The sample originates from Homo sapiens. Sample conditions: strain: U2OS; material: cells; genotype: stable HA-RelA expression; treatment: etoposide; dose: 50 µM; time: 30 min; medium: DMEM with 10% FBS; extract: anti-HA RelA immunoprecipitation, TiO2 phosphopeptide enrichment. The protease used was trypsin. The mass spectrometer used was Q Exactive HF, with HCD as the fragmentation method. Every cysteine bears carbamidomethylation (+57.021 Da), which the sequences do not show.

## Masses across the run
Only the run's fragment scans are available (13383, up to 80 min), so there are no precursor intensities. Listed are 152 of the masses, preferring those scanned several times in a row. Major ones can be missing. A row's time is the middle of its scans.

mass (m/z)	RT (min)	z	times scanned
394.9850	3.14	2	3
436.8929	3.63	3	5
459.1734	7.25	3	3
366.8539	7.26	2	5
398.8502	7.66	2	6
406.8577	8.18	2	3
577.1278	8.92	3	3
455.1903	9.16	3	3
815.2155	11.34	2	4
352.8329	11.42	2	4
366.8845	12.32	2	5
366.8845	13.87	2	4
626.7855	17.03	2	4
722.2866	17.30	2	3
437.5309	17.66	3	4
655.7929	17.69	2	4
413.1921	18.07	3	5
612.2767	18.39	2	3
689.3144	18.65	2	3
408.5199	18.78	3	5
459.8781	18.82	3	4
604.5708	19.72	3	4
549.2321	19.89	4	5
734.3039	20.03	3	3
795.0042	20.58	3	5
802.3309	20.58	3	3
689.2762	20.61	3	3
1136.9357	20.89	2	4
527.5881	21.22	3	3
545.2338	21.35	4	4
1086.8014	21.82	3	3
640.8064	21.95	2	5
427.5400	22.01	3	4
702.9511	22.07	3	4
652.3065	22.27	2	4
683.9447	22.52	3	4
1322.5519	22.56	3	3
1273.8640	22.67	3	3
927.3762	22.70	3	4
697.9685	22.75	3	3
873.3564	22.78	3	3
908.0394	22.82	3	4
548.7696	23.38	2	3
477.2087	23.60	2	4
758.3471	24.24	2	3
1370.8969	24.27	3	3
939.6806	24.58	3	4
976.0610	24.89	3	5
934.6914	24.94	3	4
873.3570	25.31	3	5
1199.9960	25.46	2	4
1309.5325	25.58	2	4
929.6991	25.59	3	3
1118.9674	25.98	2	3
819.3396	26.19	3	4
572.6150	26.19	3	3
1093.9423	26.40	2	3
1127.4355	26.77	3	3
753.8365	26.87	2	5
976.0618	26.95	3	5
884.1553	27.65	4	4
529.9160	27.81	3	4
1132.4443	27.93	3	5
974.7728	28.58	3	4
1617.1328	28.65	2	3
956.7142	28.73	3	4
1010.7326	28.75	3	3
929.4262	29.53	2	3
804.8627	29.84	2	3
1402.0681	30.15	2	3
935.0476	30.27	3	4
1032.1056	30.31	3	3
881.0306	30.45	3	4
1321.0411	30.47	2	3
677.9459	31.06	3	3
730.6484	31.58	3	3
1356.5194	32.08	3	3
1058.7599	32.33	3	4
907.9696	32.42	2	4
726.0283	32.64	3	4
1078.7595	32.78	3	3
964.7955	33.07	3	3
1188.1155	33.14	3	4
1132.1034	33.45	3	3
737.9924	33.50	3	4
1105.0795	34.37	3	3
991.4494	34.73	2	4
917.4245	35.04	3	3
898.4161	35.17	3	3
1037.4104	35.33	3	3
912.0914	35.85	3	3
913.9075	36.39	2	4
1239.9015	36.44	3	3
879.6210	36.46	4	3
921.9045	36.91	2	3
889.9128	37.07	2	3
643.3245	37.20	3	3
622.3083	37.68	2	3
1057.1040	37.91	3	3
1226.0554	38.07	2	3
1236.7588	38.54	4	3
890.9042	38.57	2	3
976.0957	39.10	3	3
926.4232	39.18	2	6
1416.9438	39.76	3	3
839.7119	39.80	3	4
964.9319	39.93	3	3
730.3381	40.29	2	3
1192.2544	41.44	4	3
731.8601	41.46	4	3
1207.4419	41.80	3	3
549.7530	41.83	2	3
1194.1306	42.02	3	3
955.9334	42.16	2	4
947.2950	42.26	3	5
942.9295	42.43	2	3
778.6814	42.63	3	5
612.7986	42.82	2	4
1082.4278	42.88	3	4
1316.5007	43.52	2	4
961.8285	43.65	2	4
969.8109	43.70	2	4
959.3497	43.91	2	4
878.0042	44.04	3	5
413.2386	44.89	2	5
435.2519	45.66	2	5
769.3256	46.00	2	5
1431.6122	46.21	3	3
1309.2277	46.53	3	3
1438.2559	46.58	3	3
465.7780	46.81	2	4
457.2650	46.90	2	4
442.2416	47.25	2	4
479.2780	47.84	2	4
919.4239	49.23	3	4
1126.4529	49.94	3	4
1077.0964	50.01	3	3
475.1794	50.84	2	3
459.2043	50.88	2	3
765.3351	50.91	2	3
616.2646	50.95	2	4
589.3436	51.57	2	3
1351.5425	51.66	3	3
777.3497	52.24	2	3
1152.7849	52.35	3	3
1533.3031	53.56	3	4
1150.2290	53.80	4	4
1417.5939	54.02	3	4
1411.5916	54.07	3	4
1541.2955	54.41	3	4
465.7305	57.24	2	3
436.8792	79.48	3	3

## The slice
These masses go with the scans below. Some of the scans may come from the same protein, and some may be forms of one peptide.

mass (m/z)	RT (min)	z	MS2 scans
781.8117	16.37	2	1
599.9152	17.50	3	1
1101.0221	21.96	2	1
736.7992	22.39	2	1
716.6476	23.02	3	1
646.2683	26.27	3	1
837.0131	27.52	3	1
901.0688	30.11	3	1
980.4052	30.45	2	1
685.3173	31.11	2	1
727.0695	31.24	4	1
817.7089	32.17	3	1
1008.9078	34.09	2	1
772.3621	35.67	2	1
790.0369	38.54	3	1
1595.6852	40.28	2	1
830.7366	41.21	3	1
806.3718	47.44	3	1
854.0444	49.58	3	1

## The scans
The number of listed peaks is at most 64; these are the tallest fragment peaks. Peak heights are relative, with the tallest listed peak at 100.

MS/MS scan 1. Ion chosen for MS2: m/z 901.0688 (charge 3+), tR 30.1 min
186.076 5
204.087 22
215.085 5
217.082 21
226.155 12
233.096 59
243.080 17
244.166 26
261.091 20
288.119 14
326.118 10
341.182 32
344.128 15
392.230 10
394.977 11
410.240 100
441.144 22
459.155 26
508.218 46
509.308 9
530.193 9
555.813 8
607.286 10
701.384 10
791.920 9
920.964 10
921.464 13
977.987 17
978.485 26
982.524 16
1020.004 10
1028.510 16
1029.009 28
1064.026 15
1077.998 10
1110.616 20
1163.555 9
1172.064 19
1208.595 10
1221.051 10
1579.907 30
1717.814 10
Peak annotations:
* 244.166 = y2 +PK
* 508.218 = y4 +PS[Phospho]
* 607.286 = y5 +V
* 1208.595 = y10
* 1221.051 = y21++
* 261.091 = b2 +EM
* 226.155 = y2-H2O
* 410.240 = y4-H3PO4
* 509.308 = y5-H3PO4
* 982.524 = y9-H3PO4
* 1110.616 = y10-H3PO4
* 555.813 = y10-H3PO4++
* 791.920 = y14-H3PO4++
* 920.964 = y16-H3PO4++
* 977.987 = y17-H3PO4++
* 1028.510 = y18-H3PO4++
* 1064.026 = y19-H3PO4++
* 1172.064 = y21-H3PO4++
* 243.080 = b2-H2O
* 344.128 = b3-H2O
* 459.155 = b4-H2O
* 530.193 = b5-H2O
* 233.096 = a2
* 217.082 = TD internal
* 288.119 = TDA internal
* 921.464 = y16-H3PO4++ isotope
* 978.485 = y17-H3PO4++ isotope
* 1029.009 = y18-H3PO4++ isotope
Best match: EMTDATNEEETEIKEDTKVPS[Phospho]PK (confidence 99%)
Protein: Zinc finger protein 532 (ZNF532, Q9HCE3)

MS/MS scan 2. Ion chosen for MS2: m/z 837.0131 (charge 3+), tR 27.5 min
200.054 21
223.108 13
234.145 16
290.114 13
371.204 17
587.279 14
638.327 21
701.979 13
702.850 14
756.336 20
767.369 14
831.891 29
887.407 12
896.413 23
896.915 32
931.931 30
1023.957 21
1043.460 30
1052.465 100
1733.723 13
Peak annotations:
* 234.145 = y2 +SK
* 371.204 = y3 +H
* 587.279 = y5 +SE
* 638.327 = y10++
* 702.850 = y11++ +E
* 767.369 = y12++ +E
* 831.891 = y13++ +E
* 896.413 = y14++ +E
* 931.931 = y15++ +A
* 887.407 = y14-H2O++
* 1023.957 = y17-H3PO4++
* 1052.465 = y18-H3PO4++
* 290.114 = b3-H2O
* 896.915 = y14++ isotope
Best match: GSYGS[Phospho]DAEEEEYRQQLSEHSK (confidence 95%)
Protein: Tight junction protein 2 (TJP2, Q9UDY2)

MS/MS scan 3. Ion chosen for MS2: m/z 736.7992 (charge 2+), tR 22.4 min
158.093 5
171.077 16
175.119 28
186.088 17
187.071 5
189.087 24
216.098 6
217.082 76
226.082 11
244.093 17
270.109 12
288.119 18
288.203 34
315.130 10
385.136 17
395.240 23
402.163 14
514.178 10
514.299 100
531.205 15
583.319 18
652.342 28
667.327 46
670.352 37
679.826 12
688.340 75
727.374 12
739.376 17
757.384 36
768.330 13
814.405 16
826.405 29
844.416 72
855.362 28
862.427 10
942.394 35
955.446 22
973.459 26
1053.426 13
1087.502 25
Peak annotations:
* 175.119 = y1 +R
* 288.203 = y2 +I
* 514.299 = y4 +PE
* 768.330 = y6 +SS[Phospho]
* 855.362 = y7 +S
* 942.394 = y8 +S
* 217.082 = b2 +TD
* 288.119 = b3 +A
* 402.163 = b4 +N
* 531.205 = b5 +E
* 158.093 = y1-NH3
* 583.319 = y5-H3PO4
* 670.352 = y6-H3PO4
* 757.384 = y7-H3PO4
* 844.416 = y8-H3PO4
* 973.459 = y9-H3PO4
* 1053.426 = y9-H2O
* 1087.502 = y10-H3PO4
* 270.109 = b3-H2O
* 385.136 = b4-NH3
* 514.178 = b5-NH3
* 189.087 = a2
* 186.088 = AN internal
* 187.071 = DA internal
* 216.098 = NE-CO internal
* 226.082 = NE-H2O internal
* 244.093 = NE internal
* 315.130 = ANE internal
Best match: TDANESSSS[Phospho]PEIR (confidence 98%)
Protein: Lethal(3)malignant brain tumor-like protein 3 (L3MBTL3, Q96JM7)

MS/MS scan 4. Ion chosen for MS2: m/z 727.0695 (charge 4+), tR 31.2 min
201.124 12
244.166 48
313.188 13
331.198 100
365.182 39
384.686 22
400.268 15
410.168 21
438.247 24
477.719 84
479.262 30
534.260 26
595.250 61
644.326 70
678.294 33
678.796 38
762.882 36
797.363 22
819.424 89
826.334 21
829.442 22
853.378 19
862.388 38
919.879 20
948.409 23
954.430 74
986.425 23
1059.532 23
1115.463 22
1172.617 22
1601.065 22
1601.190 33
Peak annotations:
* 244.166 = y2 +PK
* 595.250 = y5 +PSS[Phospho]
* 919.879 = y15++
* 438.247 = b4
* 384.686 = b7++ +NSE
* 954.430 = b9 +AD
* 477.719 = b9++
* 534.260 = b10++ +L
* 313.188 = y3-H3PO4
* 948.409 = y8-H2O
Best match: KTAHNSEADLEESFNEHELEPSS[Phospho]PK (confidence 65%); else KTAHNSEADLEESFNEHELEPS[Phospho]SPK (confidence 20%); else none of these (confidence 15%)
These differ only in where the modification sits.
Protein: PHD finger protein 6 (PHF6, Q8IWS0)

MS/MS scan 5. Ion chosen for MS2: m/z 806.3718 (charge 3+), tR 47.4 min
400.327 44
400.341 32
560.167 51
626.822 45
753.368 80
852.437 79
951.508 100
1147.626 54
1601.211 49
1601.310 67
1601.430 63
Peak annotations:
* 753.368 = y5
* 852.437 = y6 +V
* 951.508 = y7 +V
* 1147.626 = y9 +PV
Best match: EYGS[Phospho]PLKAYT[Phospho]PVVVTQWYR (confidence 35%); else EYGS[Phospho]PLKAY[Phospho]TPVVVTQWYR (confidence 10%); else EY[Phospho]GS[Phospho]PLKAYTPVVVTQWYR (confidence 5%); else none of these (confidence 50%)
These differ only in where the modification sits.
Protein: Cyclin-dependent kinase 11A (CDK11A, Q9UQ88), if the peptide is right

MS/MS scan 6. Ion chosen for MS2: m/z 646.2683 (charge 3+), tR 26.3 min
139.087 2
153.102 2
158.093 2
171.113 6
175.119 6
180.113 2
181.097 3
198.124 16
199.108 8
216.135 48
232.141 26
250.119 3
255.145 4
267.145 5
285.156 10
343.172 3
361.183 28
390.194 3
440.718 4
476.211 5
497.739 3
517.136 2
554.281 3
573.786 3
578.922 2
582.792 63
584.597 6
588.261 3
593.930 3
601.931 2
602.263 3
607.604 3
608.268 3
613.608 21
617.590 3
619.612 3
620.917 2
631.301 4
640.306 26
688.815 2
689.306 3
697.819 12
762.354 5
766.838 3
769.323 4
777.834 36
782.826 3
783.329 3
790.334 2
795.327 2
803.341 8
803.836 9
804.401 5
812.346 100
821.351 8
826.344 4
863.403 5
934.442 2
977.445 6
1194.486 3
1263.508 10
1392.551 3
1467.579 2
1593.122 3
Peak annotations:
* 175.119 = y1 +R
* 232.141 = y2 +G
* 361.183 = y3 +E
* 181.097 = y3++
* 476.211 = y4 +D
* 390.194 = y6++ +FR
* 440.718 = y7++ +T
* 497.739 = y8++ +N
* 554.281 = y9++ +L
* 582.792 = y10++ +G
* 640.306 = y11++ +D
* 697.819 = y12++ +D
* 777.834 = y13++ +C
* 216.135 = b2 +SK
* 158.093 = y1-NH3
* 343.172 = y3-H2O
* 762.354 = y6-NH3
* 863.403 = y7-NH3
* 977.445 = y8-NH3
* 573.786 = y10-H2O++
* 631.301 = y11-H2O++
* 688.815 = y12-H2O++
* 689.306 = y12-NH3++
* 769.323 = y13-NH3++
* 812.346 = y14-H3PO4++
* 198.124 = b2-H2O
* 199.108 = b2-NH3
* 285.156 = b3-H3PO4
* 613.608 = parent-H3PO4+++
* 171.113 = GL internal
Best match: SKS[Phospho]CDDGLNTFRDEGR (confidence 90%); else S[Phospho]KSCDDGLNTFRDEGR (confidence 5%)
These differ only in where the modification sits.
Protein: Rho GTPase-activating protein 23 (ARHGAP23, Q9P227)

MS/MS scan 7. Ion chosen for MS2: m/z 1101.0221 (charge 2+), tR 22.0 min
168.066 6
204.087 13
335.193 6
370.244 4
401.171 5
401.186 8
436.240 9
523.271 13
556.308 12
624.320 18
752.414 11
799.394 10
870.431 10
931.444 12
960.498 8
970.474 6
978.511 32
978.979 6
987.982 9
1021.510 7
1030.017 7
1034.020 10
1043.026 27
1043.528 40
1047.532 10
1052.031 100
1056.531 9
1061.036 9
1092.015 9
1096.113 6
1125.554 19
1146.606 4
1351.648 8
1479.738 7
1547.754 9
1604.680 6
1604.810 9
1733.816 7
Peak annotations:
* 335.193 = y3 +TSK
* 436.240 = y4 +T
* 523.271 = y5 +S
* 624.320 = y6 +T
* 752.414 = y7 +K
* 978.511 = y9 +PE
* 370.244 = b4
* 556.308 = b6 +GE
* 799.394 = b9 +GGE
* 870.431 = b10 +A
* 1056.531 = b12 +SV
* 960.498 = y9-H2O
* 1047.532 = y10-H3PO4
* 1146.606 = y11-H3PO4
* 1547.754 = y16-H3PO4
* 1733.816 = y18-H3PO4
* 931.444 = y20-H3PO4++
* 987.982 = y21-H3PO4++
* 1125.554 = b13-H3PO4
* 1351.648 = b15-H3PO4
* 1479.738 = b16-H3PO4
* 978.979 = b21-H3PO4++
* 1052.031 = parent-H3PO4++
* 1092.015 = parent-H2O++
Best match: KLGAGEGGEASVS[Phospho]PEKTSTTSK (confidence 99%)
Protein: Treacle protein (TCOF1, Q13428)

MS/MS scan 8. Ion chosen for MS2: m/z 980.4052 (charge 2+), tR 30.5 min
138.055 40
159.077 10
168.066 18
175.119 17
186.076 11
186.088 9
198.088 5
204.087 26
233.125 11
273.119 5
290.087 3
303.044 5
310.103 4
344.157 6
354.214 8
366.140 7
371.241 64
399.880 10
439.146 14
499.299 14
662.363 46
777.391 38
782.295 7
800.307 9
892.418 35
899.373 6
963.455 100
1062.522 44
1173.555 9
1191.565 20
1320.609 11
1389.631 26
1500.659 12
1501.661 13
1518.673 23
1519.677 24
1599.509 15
Peak annotations:
* 175.119 = y1 +R
* 371.241 = y3 +PV
* 499.299 = y4 +Q
* 662.363 = y5 +Y
* 777.391 = y6 +D
* 892.418 = y7 +D
* 963.455 = y8 +A
* 1062.522 = y9 +V
* 1191.565 = y10 +E
* 1320.609 = y11 +E
* 159.077 = b2 +AS
* 344.157 = b4 +GQ
* 354.214 = y3-NH3
* 1173.555 = y10-H2O
* 1389.631 = y12-H3PO4
* 1518.673 = y13-H3PO4
* 198.088 = b3-H2O
* 800.307 = b8-H3PO4
* 899.373 = b9-H3PO4
* 186.088 = GQ internal
* 273.119 = SGQ internal
* 1519.677 = y13-H3PO4 isotope
Best match: ASGQES[Phospho]EEVADDYQPVR (confidence 99%)
Protein: E3 ubiquitin-protein ligase RNF168 (RNF168, Q8IYW5)

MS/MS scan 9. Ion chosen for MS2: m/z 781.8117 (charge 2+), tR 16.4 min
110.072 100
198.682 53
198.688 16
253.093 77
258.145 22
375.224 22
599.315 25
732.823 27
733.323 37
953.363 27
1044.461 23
Peak annotations:
* 375.224 = y3 +VEK
* 599.315 = y5 +SH
* 1044.461 = y9
* 253.093 = b2 +HD
* 258.145 = y2-H2O
* 953.363 = b9-H3PO4
* 732.823 = parent-H3PO4++
* 110.072 = imm. H
* 733.323 = parent-H3PO4++ isotope
Best match: HDS[Phospho]VENSDSHVEK (confidence 80%); else HDSVENS[Phospho]DSHVEK (confidence 10%)
These differ only in where the modification sits.
Protein: Ubiquitin carboxyl-terminal hydrolase 42 (USP42, Q9H9J4)

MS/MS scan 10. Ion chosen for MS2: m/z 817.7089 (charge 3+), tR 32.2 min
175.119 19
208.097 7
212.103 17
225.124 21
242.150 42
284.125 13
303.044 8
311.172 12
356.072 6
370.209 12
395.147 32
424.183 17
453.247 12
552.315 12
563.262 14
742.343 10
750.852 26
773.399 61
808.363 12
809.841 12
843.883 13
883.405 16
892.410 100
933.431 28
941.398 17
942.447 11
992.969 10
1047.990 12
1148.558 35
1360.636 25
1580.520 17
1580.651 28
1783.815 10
Peak annotations:
* 175.119 = y1 +R
* 563.262 = y4 +CLD
* 773.399 = y6 +PI
* 933.431 = y7 +C
* 1148.558 = y9 +SK
* 1360.636 = y11 +PD
* 941.398 = y16++
* 242.150 = b2 +LQ
* 370.209 = b3 +Q
* 1580.651 = y13-H2O
* 808.363 = y14-H3PO4++
* 843.883 = y15-H3PO4++
* 1783.815 = y16-H3PO4
* 892.410 = y16-H3PO4++
* 225.124 = b2-NH3
* 453.247 = b4-H2O
* 552.315 = b5-H2O
* 284.125 = PAD internal
Best match: LQQTVPADAS[Phospho]PDSKCPICLDR (confidence 99%)
Protein: E3 ubiquitin-protein ligase Topors (TOPORS, Q9NS56)

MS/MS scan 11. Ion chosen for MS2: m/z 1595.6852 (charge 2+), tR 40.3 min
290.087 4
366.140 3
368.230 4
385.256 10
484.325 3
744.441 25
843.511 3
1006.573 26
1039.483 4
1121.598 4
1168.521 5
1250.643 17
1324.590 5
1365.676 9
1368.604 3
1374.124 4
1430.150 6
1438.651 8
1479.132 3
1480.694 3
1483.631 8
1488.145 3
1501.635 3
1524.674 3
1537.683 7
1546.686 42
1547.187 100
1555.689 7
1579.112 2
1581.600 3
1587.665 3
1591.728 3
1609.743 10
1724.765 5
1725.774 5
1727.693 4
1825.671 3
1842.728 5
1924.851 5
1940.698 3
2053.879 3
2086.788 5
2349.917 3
Peak annotations:
* 385.256 = y3 +PLR
* 484.325 = y4 +V
* 744.441 = y6 +PY
* 843.511 = y7 +V
* 1006.573 = y8 +Y
* 1121.598 = y9 +D
* 1250.643 = y10 +E
* 1365.676 = y11 +D
* 1480.694 = y12 +D
* 1609.743 = y13 +E
* 1724.765 = y14 +D
* 1924.851 = y16 +AE
* 2053.879 = y17 +E
* 1581.600 = b15
* 1825.671 = b17 +ED
* 1940.698 = b18 +D
* 368.230 = y3-NH3
* 1591.728 = y13-H2O
* 1324.590 = y24-H3PO4++
* 1374.124 = y25-H3PO4++
* 1438.651 = y26-H3PO4++
* 1479.132 = y26-NH3++
* 1039.483 = b11-H3PO4
* 1168.521 = b12-H3PO4
* 1368.604 = b14-H3PO4
* 1483.631 = b15-H3PO4
* 1727.693 = b17-H3PO4
* 1842.728 = b18-H3PO4
* 2086.788 = b20-H3PO4
* 1546.686 = parent-H3PO4++
* 1547.187 = parent-H3PO4++ isotope
* 1725.774 = y14 isotope
Best match: TDEVPAGGSRS[Phospho]EAEDEDDEDYVPYVPLR (confidence 50%); else TDEVPAGGS[Phospho]RSEAEDEDDEDYVPYVPLR (confidence 40%)
These differ only in where the modification sits.
Protein: Probable ATP-dependent RNA helicase DDX41 (DDX41, Q9UJV9)

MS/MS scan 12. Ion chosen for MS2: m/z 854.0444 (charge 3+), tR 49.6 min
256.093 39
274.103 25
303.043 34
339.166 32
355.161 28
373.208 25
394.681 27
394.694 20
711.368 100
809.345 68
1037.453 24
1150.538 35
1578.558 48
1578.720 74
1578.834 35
Peak annotations:
* 373.208 = y3 +PEK
* 809.345 = y7
* 1037.453 = y9 +DI
* 1150.538 = y10 +L
* 274.103 = b3 +DAS
* 711.368 = y7-H3PO4
* 256.093 = b3-H2O
* 355.161 = b4-H2O
Best match: DASVFQDESNMSVLDIPSAT[Phospho]PEK (confidence 35%); else DASVFQDESNMSVLDIPS[Phospho]ATPEK (confidence 25%); else none of these (confidence 40%)
These differ only in where the modification sits.
Protein: Transcription initiation factor TFIID subunit 1 (TAF1, P21675), if the peptide is right

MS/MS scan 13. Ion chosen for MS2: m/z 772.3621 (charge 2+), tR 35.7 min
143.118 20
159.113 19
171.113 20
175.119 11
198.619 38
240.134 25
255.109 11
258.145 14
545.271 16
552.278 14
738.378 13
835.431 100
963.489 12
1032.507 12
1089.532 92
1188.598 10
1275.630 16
Peak annotations:
* 175.119 = y1 +R
* 552.278 = y4 +FTE
* 738.378 = y6 +SV
* 835.431 = y7 +P
* 963.489 = y8 +Q
* 171.113 = b2 +AV
* 258.145 = b3 +S
* 1032.507 = y9-H3PO4
* 1089.532 = y10-H3PO4
* 545.271 = y10-H3PO4++
* 1188.598 = y11-H3PO4
* 1275.630 = y12-H3PO4
* 240.134 = b3-H2O
* 143.118 = a2
Best match: AVSVGS[Phospho]QPSVFTER (confidence 99%)
Protein: Tyrosine-protein phosphatase non-receptor type 21 (PTPN21, Q16825)

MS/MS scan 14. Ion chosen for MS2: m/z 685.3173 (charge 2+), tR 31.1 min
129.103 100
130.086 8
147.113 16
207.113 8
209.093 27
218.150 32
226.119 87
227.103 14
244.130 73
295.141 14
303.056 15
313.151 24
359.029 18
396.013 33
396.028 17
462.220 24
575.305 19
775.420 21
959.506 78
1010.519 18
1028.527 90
Peak annotations:
* 147.113 = y1 +K
* 218.150 = y2 +A
* 462.220 = y4 +ED
* 575.305 = y5 +L
* 775.420 = y7 +SL
* 959.506 = y9 +PS
* 244.130 = b2 +DK
* 129.103 = y1-H2O
* 130.086 = y1-NH3
* 1028.527 = y10-H3PO4
* 226.119 = b2-H2O
* 227.103 = b2-NH3
* 313.151 = b3-H3PO4
Best match: DKS[Phospho]PSSLLEDAK (confidence 99%)
Protein: Tyrosine-protein kinase ABL2 (ABL2, P42684)

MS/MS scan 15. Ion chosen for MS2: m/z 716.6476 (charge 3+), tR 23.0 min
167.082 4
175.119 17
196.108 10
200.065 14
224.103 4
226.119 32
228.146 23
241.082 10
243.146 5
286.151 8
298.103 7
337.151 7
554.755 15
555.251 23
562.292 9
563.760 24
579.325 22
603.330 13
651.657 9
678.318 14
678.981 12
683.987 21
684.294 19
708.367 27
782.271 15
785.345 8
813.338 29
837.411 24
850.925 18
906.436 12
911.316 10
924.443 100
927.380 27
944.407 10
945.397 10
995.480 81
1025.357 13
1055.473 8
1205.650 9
Peak annotations:
* 175.119 = y1 +R
* 579.325 = y4 +YIQ
* 708.367 = y5 +E
* 837.411 = y6 +E
* 924.443 = y7 +S
* 995.480 = y8 +A
* 562.292 = y9++ +K
* 228.146 = b2 +RA
* 782.271 = b6
* 911.316 = b7 +E
* 1025.357 = b8 +N
* 286.151 = y2-NH3
* 906.436 = y7-H2O
* 555.251 = b5-H3PO4
* 684.294 = b6-H3PO4
* 813.338 = b7-H3PO4
* 927.380 = b8-H3PO4
* 1055.473 = b9-H3PO4
* 563.760 = b10-H3PO4++
* 683.987 = parent-H3PO4+++
* 243.146 = NK internal
Best match: RAS[Phospho]EEEENKASEEYIQR (confidence 99%)
Protein: E3 ubiquitin-protein ligase RNF168 (RNF168, Q8IYW5)

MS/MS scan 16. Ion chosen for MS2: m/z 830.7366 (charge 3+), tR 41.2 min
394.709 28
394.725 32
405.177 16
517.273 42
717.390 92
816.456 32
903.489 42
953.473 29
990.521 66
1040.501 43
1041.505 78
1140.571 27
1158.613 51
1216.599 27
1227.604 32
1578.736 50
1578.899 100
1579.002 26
Peak annotations:
* 517.273 = y5
* 717.390 = y7 +SL
* 816.456 = y8 +V
* 903.489 = y9 +S
* 990.521 = y10 +S
* 1158.613 = y12 +PA
* 953.473 = b10-H3PO4
Best match: APPPLSFSSS[Phospho]PPSPASSVSLNQGAK (confidence 30%); else APPPLSFSSSPPS[Phospho]PASSVSLNQGAK (confidence 25%); else APPPLSFSS[Phospho]SPPSPASSVSLNQGAK (confidence 10%); else APPPLS[Phospho]FSSSPPSPASSVSLNQGAK (confidence 10%); else none of these (confidence 25%)
These differ only in where the modification sits.
Protein: Sickle tail protein homolog (KIAA1217, Q5T5P2), if the peptide is right

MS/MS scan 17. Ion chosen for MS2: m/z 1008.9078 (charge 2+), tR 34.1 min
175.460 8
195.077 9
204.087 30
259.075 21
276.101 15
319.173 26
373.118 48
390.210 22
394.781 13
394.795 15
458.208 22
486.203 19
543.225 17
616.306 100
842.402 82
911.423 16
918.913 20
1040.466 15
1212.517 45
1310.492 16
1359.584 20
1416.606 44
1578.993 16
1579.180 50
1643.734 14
Peak annotations:
* 319.173 = y3 +SGR
* 390.210 = y4 +A
* 616.306 = y6 +PE
* 842.402 = y8 +PE
* 1310.492 = y12
* 276.101 = b2 +QM[Oxidation]
* 911.423 = y9-H3PO4
* 1040.466 = y10-H3PO4
* 1212.517 = y12-H3PO4
* 1359.584 = y13-H3PO4
* 1416.606 = y14-H3PO4
* 1643.734 = y16-H3PO4
* 259.075 = b2-NH3
* 373.118 = b3-NH3
* 486.203 = b4-NH3
* 543.225 = b5-NH3
Best match: QM[Oxidation]NLGFGDES[Phospho]PEPEASGR (confidence 99%)
Protein: Rho GTPase-activating protein 23 (ARHGAP23, Q9P227)

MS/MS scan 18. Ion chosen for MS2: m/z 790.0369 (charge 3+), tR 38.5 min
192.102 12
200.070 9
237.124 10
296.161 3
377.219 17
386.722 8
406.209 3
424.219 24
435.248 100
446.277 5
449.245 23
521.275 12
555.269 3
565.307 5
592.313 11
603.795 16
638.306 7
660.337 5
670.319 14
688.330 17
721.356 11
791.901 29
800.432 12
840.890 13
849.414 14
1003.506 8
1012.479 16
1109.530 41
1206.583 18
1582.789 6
Peak annotations:
* 521.275 = y4
* 592.313 = y5 +A
* 721.356 = y6 +E
* 849.414 = y7 +Q
* 1012.479 = y8 +Y
* 1109.530 = y9 +P
* 555.269 = y9++
* 1206.583 = y10 +P
* 603.795 = y10++
* 840.890 = y14++
* 688.330 = b6
* 638.306 = y11-H3PO4++
* 1582.789 = y14-H3PO4
* 791.901 = y14-H3PO4++
* 1003.506 = y18-H3PO4++
* 670.319 = b6-H2O
* 237.124 = a2
* 660.337 = a6
* 296.161 = TPP internal
* 424.219 = PPTQ internal
Best match: YTPPTQPPIS[Phospho]PPYQEACTLK (confidence 99%)
Protein: tRNA (cytidine(32)/guanosine(34)-2'-O)-methyltransferase (FTSJ1, Q9UET6)

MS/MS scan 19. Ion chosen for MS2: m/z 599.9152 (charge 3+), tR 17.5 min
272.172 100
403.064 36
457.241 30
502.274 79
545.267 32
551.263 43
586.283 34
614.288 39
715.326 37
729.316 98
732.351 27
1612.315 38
Peak annotations:
* 272.172 = y2 +PR
* 545.267 = y5 +GSE
* 457.241 = b5
* 586.283 = b6 +E
* 715.326 = b7 +E
* 614.288 = y6-H3PO4
* 729.316 = y7-H3PO4
Best match: KGAAEEEQQDS[Phospho]GSEPR (confidence 90%)
Protein: Probable ATP-dependent RNA helicase DDX41 (DDX41, Q9UJV9)

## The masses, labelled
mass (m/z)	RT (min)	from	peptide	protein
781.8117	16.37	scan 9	HDS[Phospho]VENSDSHVEK (site uncertain)	USP42
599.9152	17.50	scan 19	KGAAEEEQQDS[Phospho]GSEPR	DDX41
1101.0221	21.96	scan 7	KLGAGEGGEASVS[Phospho]PEKTSTTSK	TCOF1
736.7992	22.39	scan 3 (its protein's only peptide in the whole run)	TDANESSSS[Phospho]PEIR	L3MBTL3 (rests on one peptide)
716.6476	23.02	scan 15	RAS[Phospho]EEEENKASEEYIQR	RNF168
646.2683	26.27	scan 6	SKS[Phospho]CDDGLNTFRDEGR (site uncertain)	ARHGAP23
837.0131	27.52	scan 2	GSYGS[Phospho]DAEEEEYRQQLSEHSK	TJP2
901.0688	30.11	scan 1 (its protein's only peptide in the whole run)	EMTDATNEEETEIKEDTKVPS[Phospho]PK	ZNF532 (rests on one peptide)
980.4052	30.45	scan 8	ASGQES[Phospho]EEVADDYQPVR	RNF168
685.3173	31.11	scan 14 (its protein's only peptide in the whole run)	DKS[Phospho]PSSLLEDAK	ABL2 (rests on one peptide)
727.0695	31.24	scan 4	KTAHNSEADLEESFNEHELEPSS[Phospho]PK (site uncertain)	PHF6
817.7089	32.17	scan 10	LQQTVPADAS[Phospho]PDSKCPICLDR	TOPORS
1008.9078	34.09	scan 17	QM[Oxidation]NLGFGDES[Phospho]PEPEASGR	ARHGAP23
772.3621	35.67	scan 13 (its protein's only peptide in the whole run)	AVSVGS[Phospho]QPSVFTER	PTPN21 (rests on one peptide)
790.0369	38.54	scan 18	YTPPTQPPIS[Phospho]PPYQEACTLK	FTSJ1
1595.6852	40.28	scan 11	TDEVPAGGSRS[Phospho]EAEDEDDEDYVPYVPLR (site uncertain)	DDX41
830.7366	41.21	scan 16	APPPLSFSSS[Phospho]PPSPASSVSLNQGAK (only a guess)	KIAA1217, if the peptide is right
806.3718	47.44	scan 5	EYGS[Phospho]PLKAYT[Phospho]PVVVTQWYR (only a guess)	CDK11A, if the peptide is right
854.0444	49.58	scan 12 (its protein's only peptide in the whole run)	DASVFQDESNMSVLDIPSAT[Phospho]PEK (only a guess)	TAF1, if the peptide is right (rests on one peptide)

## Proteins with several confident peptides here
- Scans 6 and 17: 2 peptides of Rho GTPase-activating protein 23 (ARHGAP23, Q9P227). These scans cover residues 508-525 and 621-636 of its 1491 residues.
- Scans 8 and 15: 2 peptides of E3 ubiquitin-protein ligase RNF168 (RNF168, Q8IYW5). These scans cover residues 92-108 and 132-148 of its 571 residues.
- Scans 11 and 19: 2 peptides of Probable ATP-dependent RNA helicase DDX41 (DDX41, Q9UJV9). These scans cover residues 13-40 and 56-71 of its 622 residues.